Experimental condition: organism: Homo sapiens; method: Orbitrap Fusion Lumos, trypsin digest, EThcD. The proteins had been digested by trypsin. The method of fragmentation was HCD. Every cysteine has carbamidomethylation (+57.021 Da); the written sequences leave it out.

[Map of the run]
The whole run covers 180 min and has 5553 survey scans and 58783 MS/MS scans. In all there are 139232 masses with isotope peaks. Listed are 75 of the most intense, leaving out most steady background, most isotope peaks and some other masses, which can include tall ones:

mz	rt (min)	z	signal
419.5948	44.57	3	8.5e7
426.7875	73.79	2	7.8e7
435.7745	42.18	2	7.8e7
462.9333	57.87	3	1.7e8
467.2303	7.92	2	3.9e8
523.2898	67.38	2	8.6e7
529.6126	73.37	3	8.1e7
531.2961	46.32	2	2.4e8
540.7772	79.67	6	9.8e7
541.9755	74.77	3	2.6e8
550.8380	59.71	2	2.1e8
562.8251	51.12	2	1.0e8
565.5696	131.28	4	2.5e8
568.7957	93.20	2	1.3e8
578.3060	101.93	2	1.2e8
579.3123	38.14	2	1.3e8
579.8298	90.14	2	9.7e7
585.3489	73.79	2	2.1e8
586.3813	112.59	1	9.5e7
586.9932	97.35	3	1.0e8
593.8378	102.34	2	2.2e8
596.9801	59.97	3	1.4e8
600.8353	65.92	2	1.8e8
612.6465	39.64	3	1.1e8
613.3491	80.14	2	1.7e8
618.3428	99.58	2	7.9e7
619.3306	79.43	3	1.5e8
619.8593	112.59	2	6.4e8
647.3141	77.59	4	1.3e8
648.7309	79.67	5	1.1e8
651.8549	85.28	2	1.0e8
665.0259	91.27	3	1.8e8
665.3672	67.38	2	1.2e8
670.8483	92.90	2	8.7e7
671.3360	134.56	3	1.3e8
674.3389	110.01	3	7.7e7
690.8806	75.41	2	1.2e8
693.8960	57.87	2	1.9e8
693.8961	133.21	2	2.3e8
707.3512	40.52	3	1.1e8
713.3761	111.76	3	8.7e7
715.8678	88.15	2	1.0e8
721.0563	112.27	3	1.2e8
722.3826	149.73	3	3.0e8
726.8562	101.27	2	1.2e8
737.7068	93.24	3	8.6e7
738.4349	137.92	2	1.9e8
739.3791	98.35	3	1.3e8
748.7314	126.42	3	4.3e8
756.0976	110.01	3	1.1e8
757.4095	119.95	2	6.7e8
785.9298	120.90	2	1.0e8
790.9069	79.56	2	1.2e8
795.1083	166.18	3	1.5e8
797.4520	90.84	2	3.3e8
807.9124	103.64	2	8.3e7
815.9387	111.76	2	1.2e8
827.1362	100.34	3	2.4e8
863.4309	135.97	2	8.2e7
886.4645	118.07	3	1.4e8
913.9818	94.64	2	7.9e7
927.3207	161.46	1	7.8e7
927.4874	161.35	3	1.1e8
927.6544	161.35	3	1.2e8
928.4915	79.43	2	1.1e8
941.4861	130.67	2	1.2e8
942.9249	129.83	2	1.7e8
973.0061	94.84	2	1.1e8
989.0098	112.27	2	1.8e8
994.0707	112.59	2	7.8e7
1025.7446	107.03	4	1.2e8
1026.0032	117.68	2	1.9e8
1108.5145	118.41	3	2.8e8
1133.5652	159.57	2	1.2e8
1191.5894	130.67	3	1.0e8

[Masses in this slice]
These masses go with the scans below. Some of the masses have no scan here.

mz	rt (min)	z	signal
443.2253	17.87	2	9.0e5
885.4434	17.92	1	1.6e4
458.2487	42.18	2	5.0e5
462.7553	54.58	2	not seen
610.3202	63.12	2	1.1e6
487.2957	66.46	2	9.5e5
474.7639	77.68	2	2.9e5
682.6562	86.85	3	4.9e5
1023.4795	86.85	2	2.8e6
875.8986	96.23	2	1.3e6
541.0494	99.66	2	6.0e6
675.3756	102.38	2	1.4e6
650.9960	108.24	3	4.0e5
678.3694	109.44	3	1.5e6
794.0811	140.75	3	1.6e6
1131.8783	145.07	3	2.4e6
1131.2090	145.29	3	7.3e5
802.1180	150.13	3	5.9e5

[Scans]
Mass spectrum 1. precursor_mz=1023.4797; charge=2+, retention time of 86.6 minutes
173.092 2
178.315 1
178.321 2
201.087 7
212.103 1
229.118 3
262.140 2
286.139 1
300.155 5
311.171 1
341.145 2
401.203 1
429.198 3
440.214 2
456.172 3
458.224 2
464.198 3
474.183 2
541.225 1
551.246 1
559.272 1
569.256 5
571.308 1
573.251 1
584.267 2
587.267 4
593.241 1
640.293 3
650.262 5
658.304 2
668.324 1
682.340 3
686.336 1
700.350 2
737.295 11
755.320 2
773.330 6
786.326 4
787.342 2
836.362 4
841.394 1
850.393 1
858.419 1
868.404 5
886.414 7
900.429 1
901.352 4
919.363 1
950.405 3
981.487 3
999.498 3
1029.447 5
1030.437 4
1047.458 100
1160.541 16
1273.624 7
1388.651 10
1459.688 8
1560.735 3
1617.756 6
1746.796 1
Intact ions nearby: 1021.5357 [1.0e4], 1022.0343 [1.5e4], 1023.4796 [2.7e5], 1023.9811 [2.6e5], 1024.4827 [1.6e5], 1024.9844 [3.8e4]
What it could be: {"AEVEGTADLIPNVSGESDDK": "99%"}
What each peak is: a2 173.09, b2 201.09, PN internal 212.10, EV internal 229.12, y2 262.14, VEG internal 286.14, b3 300.16, PNV internal 311.17, a4 401.20, b4 429.20, y4 464.20, a6 559.27, b6-H2O 569.26, PNVSGE internal 584.27, b6 587.27, y5 593.24, b7-H2O 640.29, y6 650.26, b7 658.30, y7 737.30, b8-H2O 755.32, b8 773.33, y8 836.36, a9 858.42, b9-H2O 868.40, b9 886.41, y9 950.41, b10-H2O 981.49, b10 999.50, y10-H2O 1029.45, y10-NH3 1030.44, y10 1047.46, y11 1160.54, y12 1273.62, y13 1388.65, y14 1459.69, y15 1560.74, y16 1617.76, y17 1746.80

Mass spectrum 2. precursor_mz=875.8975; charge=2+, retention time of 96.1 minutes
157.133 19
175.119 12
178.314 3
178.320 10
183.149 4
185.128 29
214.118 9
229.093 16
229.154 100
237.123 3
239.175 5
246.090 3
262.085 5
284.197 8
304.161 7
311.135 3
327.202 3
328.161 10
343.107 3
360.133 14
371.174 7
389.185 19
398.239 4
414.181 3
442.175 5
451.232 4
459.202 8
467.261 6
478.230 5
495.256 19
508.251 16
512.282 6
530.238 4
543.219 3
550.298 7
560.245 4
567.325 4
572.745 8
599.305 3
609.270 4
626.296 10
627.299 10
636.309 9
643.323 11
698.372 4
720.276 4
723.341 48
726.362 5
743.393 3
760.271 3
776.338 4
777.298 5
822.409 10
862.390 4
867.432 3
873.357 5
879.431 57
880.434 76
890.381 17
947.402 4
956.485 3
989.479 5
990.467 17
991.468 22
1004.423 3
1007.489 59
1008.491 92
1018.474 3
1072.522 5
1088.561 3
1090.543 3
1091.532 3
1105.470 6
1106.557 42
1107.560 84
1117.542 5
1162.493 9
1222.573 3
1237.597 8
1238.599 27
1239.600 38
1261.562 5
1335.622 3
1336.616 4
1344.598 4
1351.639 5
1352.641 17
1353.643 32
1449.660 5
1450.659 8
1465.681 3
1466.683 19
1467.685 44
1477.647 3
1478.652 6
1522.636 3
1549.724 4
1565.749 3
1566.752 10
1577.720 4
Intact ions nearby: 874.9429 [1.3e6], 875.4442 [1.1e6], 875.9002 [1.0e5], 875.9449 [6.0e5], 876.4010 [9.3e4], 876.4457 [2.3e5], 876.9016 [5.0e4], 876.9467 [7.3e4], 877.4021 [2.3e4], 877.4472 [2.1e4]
What it could be: {"NPQGYCGIGGTGVTCPI": "99%"}
What each peak is: y2 229.15, y3-H2O 371.17, y3 389.19, b5-NH3 543.22, b5 560.25, b6 720.28, b7-NH3 760.27, b7 777.30, a8 862.39, b8-NH3 873.36, b8 890.38, b9 947.40, y10-H2O 956.49, b10 1004.42, b11 1105.47, b12 1162.49, b13 1261.56, b14-H2O 1344.60, b15 1522.64
Probably mixed in: ALVNNMVQGVSQGFER (2+), giving y1 175.12, b2 185.13, b3 284.20, y2 304.16, b4 398.24, y3 451.23, y4 508.25, b5 512.28, y5 636.31, b6 643.32, y6 723.34, y7 822.41, y8 879.43, y9 1007.49, y10 1106.56, y11 1237.60, y12 1351.64, y13 1465.68

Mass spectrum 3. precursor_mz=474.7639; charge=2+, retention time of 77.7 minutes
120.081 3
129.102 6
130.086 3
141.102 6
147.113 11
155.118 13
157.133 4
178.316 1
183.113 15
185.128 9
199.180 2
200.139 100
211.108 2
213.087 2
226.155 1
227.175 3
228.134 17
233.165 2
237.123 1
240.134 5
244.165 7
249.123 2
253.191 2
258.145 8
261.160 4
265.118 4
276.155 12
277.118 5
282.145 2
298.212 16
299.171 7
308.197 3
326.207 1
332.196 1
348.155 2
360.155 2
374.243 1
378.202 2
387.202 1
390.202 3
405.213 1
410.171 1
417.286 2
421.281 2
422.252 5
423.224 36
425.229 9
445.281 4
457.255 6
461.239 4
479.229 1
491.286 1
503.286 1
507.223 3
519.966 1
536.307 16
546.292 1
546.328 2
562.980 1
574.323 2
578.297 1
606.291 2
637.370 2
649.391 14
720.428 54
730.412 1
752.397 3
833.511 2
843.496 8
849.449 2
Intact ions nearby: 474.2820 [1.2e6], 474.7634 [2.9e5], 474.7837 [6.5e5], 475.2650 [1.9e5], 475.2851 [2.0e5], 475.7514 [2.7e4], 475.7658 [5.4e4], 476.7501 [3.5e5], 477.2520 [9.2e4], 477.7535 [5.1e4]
What it could be: {"VPDFFVPK": "90%"}
What each peak is: imm. F 120.08, y1-H2O 129.10, y1-NH3 130.09, y1 147.11, y2-H2O 226.16, y2 244.17, y3-NH3 326.21, y7^2+ 425.23, a5 578.30, b5 606.29, y5 637.37, y6 752.40, y7 849.45
Probably mixed in: NIALIFEK (2+), giving b2 228.13, y2 276.16, b3 299.17, y3 423.22, y4 536.31, y5 649.39, y6 720.43, y7 833.51

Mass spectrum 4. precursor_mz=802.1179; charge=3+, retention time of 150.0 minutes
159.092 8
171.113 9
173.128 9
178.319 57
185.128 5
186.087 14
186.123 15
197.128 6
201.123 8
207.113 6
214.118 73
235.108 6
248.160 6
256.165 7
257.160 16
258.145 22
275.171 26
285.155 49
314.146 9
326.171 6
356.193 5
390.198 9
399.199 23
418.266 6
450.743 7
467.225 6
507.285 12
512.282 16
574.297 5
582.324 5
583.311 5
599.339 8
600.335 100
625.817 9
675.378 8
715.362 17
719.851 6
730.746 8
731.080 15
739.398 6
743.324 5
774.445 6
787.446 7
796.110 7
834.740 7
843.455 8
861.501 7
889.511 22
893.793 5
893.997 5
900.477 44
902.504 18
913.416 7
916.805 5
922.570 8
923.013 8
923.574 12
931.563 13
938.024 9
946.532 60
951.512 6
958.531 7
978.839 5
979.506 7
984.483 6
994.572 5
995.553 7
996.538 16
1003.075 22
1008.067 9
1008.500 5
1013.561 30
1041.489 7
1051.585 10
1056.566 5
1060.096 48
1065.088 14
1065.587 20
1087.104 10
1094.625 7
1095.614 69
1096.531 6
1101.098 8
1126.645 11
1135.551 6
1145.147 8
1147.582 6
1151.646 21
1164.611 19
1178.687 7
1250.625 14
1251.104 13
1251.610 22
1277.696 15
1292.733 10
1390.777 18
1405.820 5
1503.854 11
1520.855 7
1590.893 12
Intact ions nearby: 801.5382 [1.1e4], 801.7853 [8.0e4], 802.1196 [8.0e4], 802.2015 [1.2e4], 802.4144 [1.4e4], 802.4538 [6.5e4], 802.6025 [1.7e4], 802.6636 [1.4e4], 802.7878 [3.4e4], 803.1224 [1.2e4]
What it could be: {"KDLELPVSGGVGVGYGMVLIGTLK at M+2": "90%"}
What each peak is: y4-NH3^2+ 201.12, y4 418.27, b5 599.34, y19-NH3^2+ 894.00, y19^2+ 902.50, y9 931.56, b10-NH3 979.51, b10 996.54, y10 1094.63, y11 1151.65, y16 1520.86

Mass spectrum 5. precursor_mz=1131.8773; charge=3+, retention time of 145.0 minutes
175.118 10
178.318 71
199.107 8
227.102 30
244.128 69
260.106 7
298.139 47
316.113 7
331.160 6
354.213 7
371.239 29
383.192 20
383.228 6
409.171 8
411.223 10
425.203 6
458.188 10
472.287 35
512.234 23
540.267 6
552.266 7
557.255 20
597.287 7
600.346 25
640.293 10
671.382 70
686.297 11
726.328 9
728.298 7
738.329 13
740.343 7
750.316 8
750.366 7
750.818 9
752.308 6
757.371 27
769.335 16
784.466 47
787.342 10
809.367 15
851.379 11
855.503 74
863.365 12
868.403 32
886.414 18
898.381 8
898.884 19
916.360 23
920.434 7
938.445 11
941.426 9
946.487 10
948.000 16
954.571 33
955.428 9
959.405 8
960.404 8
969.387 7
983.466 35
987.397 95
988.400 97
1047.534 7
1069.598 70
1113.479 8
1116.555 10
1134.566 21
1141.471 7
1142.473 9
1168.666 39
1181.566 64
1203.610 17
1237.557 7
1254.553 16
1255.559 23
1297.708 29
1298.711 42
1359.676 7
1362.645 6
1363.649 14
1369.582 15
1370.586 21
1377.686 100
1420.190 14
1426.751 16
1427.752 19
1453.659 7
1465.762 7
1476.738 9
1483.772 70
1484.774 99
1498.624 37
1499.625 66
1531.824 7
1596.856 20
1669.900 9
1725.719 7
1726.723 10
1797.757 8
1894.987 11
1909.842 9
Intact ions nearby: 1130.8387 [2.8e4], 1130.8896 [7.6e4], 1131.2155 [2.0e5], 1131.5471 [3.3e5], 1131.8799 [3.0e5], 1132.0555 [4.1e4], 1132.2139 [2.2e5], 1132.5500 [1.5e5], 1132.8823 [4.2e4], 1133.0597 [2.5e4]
What it could be: {"MQFQHDEAPGLDEPEALGEEVDVALAQTPVR at M+2": "99%"}
What each peak is: y1 175.12, b2 260.11, EAP internal 298.14, DEA internal 316.11, y3-NH3 354.21, y3 371.24, PGLD internal 383.19, PEAL internal 411.22, y4 472.29, PGLDE internal 512.23, PEALGE internal 597.29, y5 600.35, y6 671.38, y7 784.47, y8 855.50, b16^2+ 898.38, b16^2+ isotope 898.88, b7 916.36, y9 954.57, a8 959.41, a8 isotope 960.40, b8-H2O 969.39, b8 987.40, b8 isotope 988.40, y10 1069.60, a10 1113.48, b10 1141.47, b10 isotope 1142.47, y11 1168.67, b11 1254.55, b11 isotope 1255.56, y12 1297.71, y12 isotope 1298.71, b12 1369.58, b12 isotope 1370.59, y27-H2O^2+ 1420.19, y13 1426.75, y13 isotope 1427.75, y14-H2O 1465.76, y14 1483.77, y14 isotope 1484.77, b13 1498.62, b13 isotope 1499.63, y15 1596.86

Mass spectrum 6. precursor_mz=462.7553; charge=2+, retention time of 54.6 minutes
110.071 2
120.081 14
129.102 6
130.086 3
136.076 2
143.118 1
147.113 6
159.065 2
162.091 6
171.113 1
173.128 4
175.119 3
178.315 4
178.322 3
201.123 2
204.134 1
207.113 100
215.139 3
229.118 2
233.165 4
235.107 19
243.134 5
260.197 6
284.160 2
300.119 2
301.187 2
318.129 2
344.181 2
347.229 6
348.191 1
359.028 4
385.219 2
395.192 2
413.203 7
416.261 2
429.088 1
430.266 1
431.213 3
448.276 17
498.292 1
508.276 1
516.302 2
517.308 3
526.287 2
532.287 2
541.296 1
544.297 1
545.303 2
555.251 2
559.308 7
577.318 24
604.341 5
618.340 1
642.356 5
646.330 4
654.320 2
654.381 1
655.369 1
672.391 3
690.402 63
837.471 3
What it could be: {"SFLETSLK": "99%"}
What each peak is: imm. F 120.08, y1-H2O 129.10, y1-NH3 130.09, y1 147.11, SL-CO internal 173.13, SL internal 201.12, a2 207.11, LE-CO internal 215.14, b2 235.11, LE internal 243.13, y2 260.20, ETS-H2O internal 300.12, ETS internal 318.13, LET internal 344.18, y3 347.23, b3 348.19, y4-H2O 430.27, LETS internal 431.21, y4 448.28, y5-H2O 559.31, y5 577.32, y6-H2O 672.39, y6 690.40, y7 837.47
Probably mixed in: RIDFNTPELQR (3+), giving y1 175.12, b3 385.22, y3 416.26, b4 532.29, y4 545.30, y5 642.36, b5 646.33

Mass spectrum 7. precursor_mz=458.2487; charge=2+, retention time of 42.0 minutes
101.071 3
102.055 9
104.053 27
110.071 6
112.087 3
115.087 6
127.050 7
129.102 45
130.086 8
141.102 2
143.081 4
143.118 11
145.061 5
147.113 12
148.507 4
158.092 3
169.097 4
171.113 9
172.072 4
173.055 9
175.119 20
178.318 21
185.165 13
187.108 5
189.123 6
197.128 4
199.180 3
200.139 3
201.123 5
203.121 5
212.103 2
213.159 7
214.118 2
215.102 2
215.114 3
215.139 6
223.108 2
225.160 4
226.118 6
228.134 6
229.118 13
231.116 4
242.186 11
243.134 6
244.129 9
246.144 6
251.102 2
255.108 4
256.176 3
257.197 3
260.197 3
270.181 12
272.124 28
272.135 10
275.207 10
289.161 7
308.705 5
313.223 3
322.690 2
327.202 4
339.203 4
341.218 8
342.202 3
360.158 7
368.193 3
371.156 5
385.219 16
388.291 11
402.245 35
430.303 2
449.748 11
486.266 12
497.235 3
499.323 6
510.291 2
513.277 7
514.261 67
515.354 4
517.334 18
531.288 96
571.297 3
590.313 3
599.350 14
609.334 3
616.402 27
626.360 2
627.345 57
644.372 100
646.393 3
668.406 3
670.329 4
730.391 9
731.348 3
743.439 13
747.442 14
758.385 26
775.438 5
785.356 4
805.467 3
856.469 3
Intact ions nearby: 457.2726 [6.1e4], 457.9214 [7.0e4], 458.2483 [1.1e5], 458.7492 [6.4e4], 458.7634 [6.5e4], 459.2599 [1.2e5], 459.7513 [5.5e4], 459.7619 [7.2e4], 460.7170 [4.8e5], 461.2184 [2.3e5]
What it could be: {"GDVLELNR": "99%"}
What each peak is: imm. E 102.06, imm. R-NH3 112.09, a2 145.06, y1-NH3 158.09, b2 173.06, y1 175.12, VL-CO internal 185.17, DV-CO internal 187.11, LN-CO internal 200.14, VL internal 213.16, DV internal 215.10, LE-CO internal 215.14, LN internal 228.13, LE internal 243.13, a3 244.13, b3 272.12, y2-NH3 272.14, y2 289.16, y5^2+ 322.69, VLE internal 342.20, y3-NH3 385.22, y3 402.25, y4-H2O 513.28, y4-NH3 514.26, y4 531.29, y5-H2O 626.36, y5 644.37, y6 743.44

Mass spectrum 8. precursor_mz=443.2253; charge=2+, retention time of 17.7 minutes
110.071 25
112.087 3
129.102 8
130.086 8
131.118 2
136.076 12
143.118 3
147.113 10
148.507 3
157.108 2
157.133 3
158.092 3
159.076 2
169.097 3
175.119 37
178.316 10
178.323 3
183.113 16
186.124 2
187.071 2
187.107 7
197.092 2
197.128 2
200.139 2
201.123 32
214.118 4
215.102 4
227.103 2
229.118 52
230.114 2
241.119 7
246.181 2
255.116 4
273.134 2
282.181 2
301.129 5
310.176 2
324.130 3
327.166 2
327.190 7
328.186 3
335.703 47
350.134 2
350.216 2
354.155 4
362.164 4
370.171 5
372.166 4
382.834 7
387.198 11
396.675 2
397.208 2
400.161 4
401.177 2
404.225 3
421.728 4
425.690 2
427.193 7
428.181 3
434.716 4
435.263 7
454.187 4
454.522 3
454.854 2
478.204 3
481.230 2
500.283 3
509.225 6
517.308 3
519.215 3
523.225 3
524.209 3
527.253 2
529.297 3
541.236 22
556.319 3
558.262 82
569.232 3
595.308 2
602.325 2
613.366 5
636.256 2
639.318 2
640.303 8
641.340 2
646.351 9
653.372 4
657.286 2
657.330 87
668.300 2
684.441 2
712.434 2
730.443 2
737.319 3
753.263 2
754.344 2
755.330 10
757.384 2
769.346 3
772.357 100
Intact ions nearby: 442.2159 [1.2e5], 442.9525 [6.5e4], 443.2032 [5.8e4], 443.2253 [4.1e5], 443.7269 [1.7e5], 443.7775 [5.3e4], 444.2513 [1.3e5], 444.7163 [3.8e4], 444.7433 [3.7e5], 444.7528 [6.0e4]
What it could be: {"LDVNGPDR": "98%"}
What each peak is: imm. R-NH3 112.09, y1-H2O 157.11, y1-NH3 158.09, y1 175.12, VN-CO internal 186.12, DV-CO internal 187.11, a2 201.12, VN internal 214.12, DV internal 215.10, b2 229.12, b3-H2O 310.18, b3 328.19, y3-NH3 370.17, y3 387.20, y4-NH3 427.19, y5-NH3 541.24, y5 558.26, y6-H2O 639.32, y6-NH3 640.30, y6 657.33, y7-H2O 754.34, y7-NH3 755.33, y7 772.36

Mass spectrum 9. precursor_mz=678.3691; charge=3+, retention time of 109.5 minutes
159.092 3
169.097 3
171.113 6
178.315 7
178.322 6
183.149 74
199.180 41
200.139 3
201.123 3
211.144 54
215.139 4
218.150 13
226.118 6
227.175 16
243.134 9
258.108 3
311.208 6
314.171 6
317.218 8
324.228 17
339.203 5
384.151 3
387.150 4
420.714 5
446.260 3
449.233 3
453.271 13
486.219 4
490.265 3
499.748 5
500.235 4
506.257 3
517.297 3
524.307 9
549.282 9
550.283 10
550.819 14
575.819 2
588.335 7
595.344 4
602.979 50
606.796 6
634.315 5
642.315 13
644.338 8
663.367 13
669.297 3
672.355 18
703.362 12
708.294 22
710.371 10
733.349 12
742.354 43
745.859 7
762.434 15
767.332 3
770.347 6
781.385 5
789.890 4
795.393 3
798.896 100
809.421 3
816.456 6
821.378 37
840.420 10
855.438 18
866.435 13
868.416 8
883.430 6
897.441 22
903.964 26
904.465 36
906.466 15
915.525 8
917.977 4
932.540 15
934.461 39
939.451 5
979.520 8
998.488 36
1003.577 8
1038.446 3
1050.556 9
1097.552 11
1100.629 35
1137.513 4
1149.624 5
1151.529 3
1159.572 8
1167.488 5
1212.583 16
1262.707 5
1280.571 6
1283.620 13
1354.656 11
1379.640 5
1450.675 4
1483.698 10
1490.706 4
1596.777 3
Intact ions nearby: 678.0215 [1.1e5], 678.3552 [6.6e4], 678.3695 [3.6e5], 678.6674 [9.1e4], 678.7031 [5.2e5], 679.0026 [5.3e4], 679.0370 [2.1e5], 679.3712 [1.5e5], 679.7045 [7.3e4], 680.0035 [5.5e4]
What it could be: {"LLPIIEAADVTGHDAAEVAK": "99%"}
What each peak is: VA internal 171.11, LP-CO internal 183.15, a2 199.18, y2-H2O 200.14, y2-NH3 201.12, LP internal 211.14, IE-CO internal 215.14, y2 218.15, b2 227.18, IE internal 243.13, AAD internal 258.11, IEA internal 314.17, y3 317.22, b3 324.23, EAAD internal 387.15, y8^2+ 420.71, y4 446.26, PIIE internal 453.27, y10^2+ 499.75, y5 517.30, PIIEA internal 524.31, y11^2+ 549.28, y6 588.34, PIIEAA internal 595.34, y18^3+ 602.98, y12^2+ 606.80, y13^2+ 642.32, y7 703.36, y15-H2O^2+ 733.35, y15^2+ 742.35, y16-H2O^2+ 789.89, y16^2+ 798.90, y8 840.42, y17^2+ 855.44, y9 897.44, y18^2+ 903.96, y18^2+ isotope 904.47, y10 998.49, y11 1097.55, y12 1212.58, y13 1283.62, y14 1354.66, y15 1483.70, y16 1596.78

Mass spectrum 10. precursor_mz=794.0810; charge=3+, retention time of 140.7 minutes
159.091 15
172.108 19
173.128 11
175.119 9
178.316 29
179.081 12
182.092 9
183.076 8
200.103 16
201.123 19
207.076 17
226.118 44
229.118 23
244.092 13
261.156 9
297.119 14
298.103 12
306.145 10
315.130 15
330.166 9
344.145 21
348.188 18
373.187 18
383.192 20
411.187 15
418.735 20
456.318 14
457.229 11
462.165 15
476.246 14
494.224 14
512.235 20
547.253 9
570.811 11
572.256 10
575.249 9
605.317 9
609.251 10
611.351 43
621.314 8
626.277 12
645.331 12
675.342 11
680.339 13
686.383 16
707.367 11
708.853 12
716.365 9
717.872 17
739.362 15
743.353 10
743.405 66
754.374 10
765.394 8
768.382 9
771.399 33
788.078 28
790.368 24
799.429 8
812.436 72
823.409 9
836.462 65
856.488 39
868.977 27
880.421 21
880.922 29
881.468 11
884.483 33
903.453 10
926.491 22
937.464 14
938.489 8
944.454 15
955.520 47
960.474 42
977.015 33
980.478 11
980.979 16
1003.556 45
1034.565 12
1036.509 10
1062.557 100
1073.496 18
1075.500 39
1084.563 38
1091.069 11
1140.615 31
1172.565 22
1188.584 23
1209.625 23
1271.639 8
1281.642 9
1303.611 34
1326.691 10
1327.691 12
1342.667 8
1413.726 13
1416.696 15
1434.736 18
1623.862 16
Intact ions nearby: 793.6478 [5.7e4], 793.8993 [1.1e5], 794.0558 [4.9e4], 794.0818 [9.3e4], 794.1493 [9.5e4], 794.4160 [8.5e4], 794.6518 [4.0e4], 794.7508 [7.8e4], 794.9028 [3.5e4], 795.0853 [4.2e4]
What it could be: {"QADLTDLPLSWHFIGPIQSNK": "99%"}
What each peak is: imm. W 159.09, a2 172.11, b2-H2O 182.09, b2-NH3 183.08, b2 200.10, y2 261.16, b3-H2O 297.12, b3-NH3 298.10, b3 315.13, DLT internal 330.17, y3 348.19, b4-NH3 411.19, y4 476.25, b5-NH3 512.24, y10^2+ 570.81, PLSWH internal 621.31, b6-H2O 626.28, b12-H2O^2+ 680.34, y6 686.38, y12^2+ 707.37, b7-H2O 739.36, y7 743.41, PLSWHF internal 768.38, p-H2O^3+ 788.08, y14^2+ 812.44, y8 856.49, y15^2+ 868.98, y16^2+ 926.49, y17^2+ 977.02, y9 1003.56, y19^2+ 1091.07, y10 1140.62, y11 1326.69, y11 isotope 1327.69, y12 1413.73, y14 1623.86
Probably mixed in: GVITREDLAEQSIDDLLDIDGIDEDRAGK (4+), giving y6 675.34, b7 771.40, y7 790.37, b8 884.48, y8 903.45, b9 955.52, y9 960.47, y10 1075.50, b10 1084.56, y11 1188.58, y12 1303.61, y13 1416.70

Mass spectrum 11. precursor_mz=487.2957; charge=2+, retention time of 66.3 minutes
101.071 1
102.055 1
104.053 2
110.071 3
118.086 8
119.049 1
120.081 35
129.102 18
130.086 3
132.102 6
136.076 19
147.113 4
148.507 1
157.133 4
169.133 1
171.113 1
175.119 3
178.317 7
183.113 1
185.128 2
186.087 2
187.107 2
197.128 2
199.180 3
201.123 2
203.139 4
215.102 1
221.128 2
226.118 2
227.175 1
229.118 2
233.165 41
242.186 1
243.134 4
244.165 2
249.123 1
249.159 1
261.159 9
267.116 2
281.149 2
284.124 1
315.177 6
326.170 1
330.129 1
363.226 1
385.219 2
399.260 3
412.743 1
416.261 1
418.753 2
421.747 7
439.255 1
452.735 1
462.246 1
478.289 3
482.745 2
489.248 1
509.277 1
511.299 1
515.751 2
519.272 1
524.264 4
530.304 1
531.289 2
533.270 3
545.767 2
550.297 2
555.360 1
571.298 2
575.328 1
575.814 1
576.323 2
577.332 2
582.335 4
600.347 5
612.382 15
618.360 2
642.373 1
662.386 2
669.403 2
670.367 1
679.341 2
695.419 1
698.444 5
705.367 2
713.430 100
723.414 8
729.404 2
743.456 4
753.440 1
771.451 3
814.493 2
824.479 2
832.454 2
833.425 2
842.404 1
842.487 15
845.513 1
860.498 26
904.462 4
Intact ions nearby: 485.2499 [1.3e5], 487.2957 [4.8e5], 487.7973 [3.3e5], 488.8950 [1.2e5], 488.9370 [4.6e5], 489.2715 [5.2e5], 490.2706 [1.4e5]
What it could be: {"LFTGRPVAL": "99%"}
What each peak is: imm. F 120.08, y1 132.10, PV-CO internal 169.13, VA internal 171.11, y2-H2O 185.13, PV internal 197.13, y2 203.14, FT-CO internal 221.13, a2 233.17, FT internal 249.12, b2 261.16, TGR internal 315.18, y4 399.26, b8-H2O^2+ 412.74, b8^2+ 421.75, FTGR internal 462.25, p-H2O^2+ 478.29, y5 555.36, b5 575.33, y6 612.38, y7-H2O 695.42, y7 713.43, a7 743.46, b7-H2O 753.44, b7 771.45, a8 814.49, b8-H2O 824.48, b8 842.49, y8 860.50

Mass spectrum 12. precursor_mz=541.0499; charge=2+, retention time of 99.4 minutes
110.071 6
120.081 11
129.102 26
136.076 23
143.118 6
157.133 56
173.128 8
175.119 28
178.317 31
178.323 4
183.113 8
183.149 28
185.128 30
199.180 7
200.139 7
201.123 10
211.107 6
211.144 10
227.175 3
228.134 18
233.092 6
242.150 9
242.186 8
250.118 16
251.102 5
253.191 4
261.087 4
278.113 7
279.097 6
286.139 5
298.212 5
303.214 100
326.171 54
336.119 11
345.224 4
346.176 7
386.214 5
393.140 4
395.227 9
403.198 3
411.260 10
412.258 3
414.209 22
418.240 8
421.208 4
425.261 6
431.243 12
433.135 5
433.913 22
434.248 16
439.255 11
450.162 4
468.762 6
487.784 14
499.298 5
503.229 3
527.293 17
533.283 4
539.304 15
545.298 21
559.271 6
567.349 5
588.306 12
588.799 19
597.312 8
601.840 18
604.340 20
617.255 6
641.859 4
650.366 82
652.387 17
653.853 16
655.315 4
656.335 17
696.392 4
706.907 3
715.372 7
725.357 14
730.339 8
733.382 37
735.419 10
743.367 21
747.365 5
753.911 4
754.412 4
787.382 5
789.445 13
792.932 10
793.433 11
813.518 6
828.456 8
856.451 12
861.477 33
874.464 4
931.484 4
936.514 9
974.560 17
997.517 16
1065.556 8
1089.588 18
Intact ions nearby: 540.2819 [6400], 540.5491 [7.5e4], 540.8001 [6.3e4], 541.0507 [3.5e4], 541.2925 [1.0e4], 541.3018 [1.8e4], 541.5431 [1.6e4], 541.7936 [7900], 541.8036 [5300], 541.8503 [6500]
What it could be: no confident match
Part of the spectrum fits: ALLNYDGLPLDIKESVDKR (4+), giving y1 175.12, b2 185.13, b3 298.21, y2 303.21, b4 412.26, y3 418.24, y5 604.34, y6 733.38, b7 747.37, y7 861.48, y8 974.56, y9 1089.59

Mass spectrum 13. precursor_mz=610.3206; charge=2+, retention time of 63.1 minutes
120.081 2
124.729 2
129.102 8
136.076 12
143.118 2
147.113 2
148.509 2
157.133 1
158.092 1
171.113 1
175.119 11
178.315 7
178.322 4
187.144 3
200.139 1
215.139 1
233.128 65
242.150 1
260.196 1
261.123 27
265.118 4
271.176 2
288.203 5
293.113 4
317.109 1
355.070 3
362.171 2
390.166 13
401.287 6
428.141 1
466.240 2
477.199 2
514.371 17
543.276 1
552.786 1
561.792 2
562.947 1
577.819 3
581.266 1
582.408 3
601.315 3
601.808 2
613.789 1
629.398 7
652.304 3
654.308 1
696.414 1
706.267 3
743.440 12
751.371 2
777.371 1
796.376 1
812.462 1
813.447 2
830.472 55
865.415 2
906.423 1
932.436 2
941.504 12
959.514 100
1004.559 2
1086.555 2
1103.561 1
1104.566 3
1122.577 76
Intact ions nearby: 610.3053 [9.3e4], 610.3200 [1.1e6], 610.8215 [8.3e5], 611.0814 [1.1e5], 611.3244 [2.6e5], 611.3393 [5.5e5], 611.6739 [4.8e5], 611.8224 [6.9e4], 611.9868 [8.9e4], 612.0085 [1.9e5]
What it could be: {"PYESNDLLLR": "99%"}
What each peak is: imm. Y 136.08, y1-NH3 158.09, y1 175.12, a2 233.13, b2 261.12, YE-CO internal 265.12, y2-NH3 271.18, y2 288.20, YE internal 293.11, SND internal 317.11, a3 362.17, b3 390.17, y3 401.29, b4 477.20, y4 514.37, y9-H2O^2+ 552.79, y9^2+ 561.79, p-H2O^2+ 601.32, p-NH3^2+ 601.81, y5 629.40, b6 706.27, y6 743.44, y7-H2O 812.46, y7-NH3 813.45, y7 830.47, b8 932.44, y8-H2O 941.50, y8 959.51, y9-H2O 1104.57, y9 1122.58

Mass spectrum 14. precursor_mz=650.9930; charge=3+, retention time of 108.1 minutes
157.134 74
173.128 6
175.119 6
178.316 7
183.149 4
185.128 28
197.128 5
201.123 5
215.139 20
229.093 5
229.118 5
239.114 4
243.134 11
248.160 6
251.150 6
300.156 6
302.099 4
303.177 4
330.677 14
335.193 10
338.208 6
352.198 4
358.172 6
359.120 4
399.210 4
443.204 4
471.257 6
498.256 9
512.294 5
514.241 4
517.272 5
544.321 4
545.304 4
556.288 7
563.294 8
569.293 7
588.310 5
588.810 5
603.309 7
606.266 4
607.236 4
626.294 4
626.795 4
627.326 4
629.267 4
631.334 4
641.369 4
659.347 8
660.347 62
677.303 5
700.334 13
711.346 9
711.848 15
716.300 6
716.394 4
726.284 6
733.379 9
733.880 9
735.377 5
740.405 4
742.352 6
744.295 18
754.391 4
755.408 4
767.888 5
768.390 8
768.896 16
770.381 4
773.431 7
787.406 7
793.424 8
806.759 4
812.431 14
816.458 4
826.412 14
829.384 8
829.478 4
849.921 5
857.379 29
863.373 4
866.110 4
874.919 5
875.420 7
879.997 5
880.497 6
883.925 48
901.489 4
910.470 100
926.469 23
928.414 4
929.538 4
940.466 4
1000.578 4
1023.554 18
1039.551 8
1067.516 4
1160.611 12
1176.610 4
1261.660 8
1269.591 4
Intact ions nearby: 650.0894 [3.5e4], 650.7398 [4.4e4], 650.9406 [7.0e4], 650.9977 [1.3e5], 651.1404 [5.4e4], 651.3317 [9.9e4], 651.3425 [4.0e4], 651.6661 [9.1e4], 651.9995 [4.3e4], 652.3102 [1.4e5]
What it could be: {"ALDDAGFTHIPIMAYSTK": "99%"}
What each peak is: a2 157.13, b2 185.13, LD-CO internal 201.12, LD internal 229.12, TH internal 239.11, y2 248.16, HI internal 251.15, b3 300.16, DDA internal 302.10, y3 335.19, THI internal 352.20, DDAG internal 359.12, GFTH internal 443.20, y4 498.26, y5 569.29, y11^2+ 631.33, y6 700.33, y13^2+ 733.38, y13^2+ isotope 733.88, y14^2+ 768.90, y15^2+ 826.41, y16-H2O^2+ 874.92, y16-H2O^2+ isotope 875.42, y16^2+ 883.93, y8 910.47, b9 928.41, y17^2+ 940.47, y9 1023.55, y10 1160.61, y11 1261.66

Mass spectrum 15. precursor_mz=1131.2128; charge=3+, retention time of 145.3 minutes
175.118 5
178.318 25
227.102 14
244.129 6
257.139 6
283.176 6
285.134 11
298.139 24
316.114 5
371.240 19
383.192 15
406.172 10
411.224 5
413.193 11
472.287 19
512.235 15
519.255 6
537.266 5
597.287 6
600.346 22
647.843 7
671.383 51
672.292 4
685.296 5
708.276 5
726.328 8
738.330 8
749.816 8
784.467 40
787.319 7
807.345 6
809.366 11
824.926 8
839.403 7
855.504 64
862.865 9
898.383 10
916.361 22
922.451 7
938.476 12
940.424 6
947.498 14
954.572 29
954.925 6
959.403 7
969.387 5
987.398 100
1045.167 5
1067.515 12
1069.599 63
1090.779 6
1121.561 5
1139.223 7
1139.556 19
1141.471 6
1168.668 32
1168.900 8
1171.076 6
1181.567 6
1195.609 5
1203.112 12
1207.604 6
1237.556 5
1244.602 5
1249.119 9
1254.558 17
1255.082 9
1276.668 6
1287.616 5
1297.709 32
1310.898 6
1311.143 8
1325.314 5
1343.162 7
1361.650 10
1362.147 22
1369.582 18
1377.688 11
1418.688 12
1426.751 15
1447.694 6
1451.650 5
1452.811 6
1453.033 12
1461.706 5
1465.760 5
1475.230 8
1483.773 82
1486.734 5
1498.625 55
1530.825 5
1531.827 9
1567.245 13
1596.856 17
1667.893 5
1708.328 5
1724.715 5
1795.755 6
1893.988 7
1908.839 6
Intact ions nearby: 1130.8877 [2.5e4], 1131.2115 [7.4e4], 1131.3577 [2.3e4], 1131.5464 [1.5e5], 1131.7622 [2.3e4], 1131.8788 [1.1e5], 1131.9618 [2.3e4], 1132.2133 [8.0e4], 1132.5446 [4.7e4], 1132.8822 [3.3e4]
What it could be: {"MQFQHDEAPGLDEPEALGEEVDVALAQTPVR": "99%"}
What each peak is: y1 175.12, EP internal 227.10, EAP internal 298.14, DEA internal 316.11, y3 371.24, PGLD internal 383.19, PEAL internal 411.22, FQH internal 413.19, y4 472.29, PGLDE internal 512.24, PEALGE internal 597.29, y5 600.35, y6 671.38, b5 672.29, b12^2+ 685.30, b13^2+ 749.82, y7 784.47, b6 787.32, y8 855.50, b15^2+ 862.87, b16^2+ 898.38, b7 916.36, y18^2+ 947.50, y9 954.57, b17^2+ 954.93, a8 959.40, b8-H2O 969.39, b8 987.40, y10 1069.60, b10 1141.47, y11 1168.67, y23^2+ 1203.11, b11 1254.56, y12 1297.71, b12 1369.58, y13 1426.75, b27-H2O^2+ 1451.65, y14-H2O 1465.76, y14 1483.77, b13 1498.63, y15 1596.86, y16 1667.89, b15 1724.72, b16 1795.76, y18 1893.99, b17 1908.84

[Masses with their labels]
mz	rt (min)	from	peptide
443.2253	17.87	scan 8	LDVNGPDR
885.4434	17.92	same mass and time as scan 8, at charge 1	LDVNGPDR
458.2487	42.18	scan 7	GDVLELNR
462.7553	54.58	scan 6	SFLETSLK
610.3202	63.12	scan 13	PYESNDLLLR
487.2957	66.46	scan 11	LFTGRPVAL
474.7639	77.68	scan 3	VPDFFVPK
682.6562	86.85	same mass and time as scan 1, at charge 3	AEVEGTADLIPNVSGESDDK
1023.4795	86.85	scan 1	AEVEGTADLIPNVSGESDDK
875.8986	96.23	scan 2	NPQGYCGIGGTGVTCPI
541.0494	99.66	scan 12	no label
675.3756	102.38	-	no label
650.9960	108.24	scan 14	ALDDAGFTHIPIMAYSTK
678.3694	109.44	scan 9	LLPIIEAADVTGHDAAEVAK
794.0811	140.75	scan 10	QADLTDLPLSWHFIGPIQSNK
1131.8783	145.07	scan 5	MQFQHDEAPGLDEPEALGEEVDVALAQTPVR at M+2
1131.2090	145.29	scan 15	MQFQHDEAPGLDEPEALGEEVDVALAQTPVR
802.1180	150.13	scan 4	KDLELPVSGGVGVGYGMVLIGTLK at M+2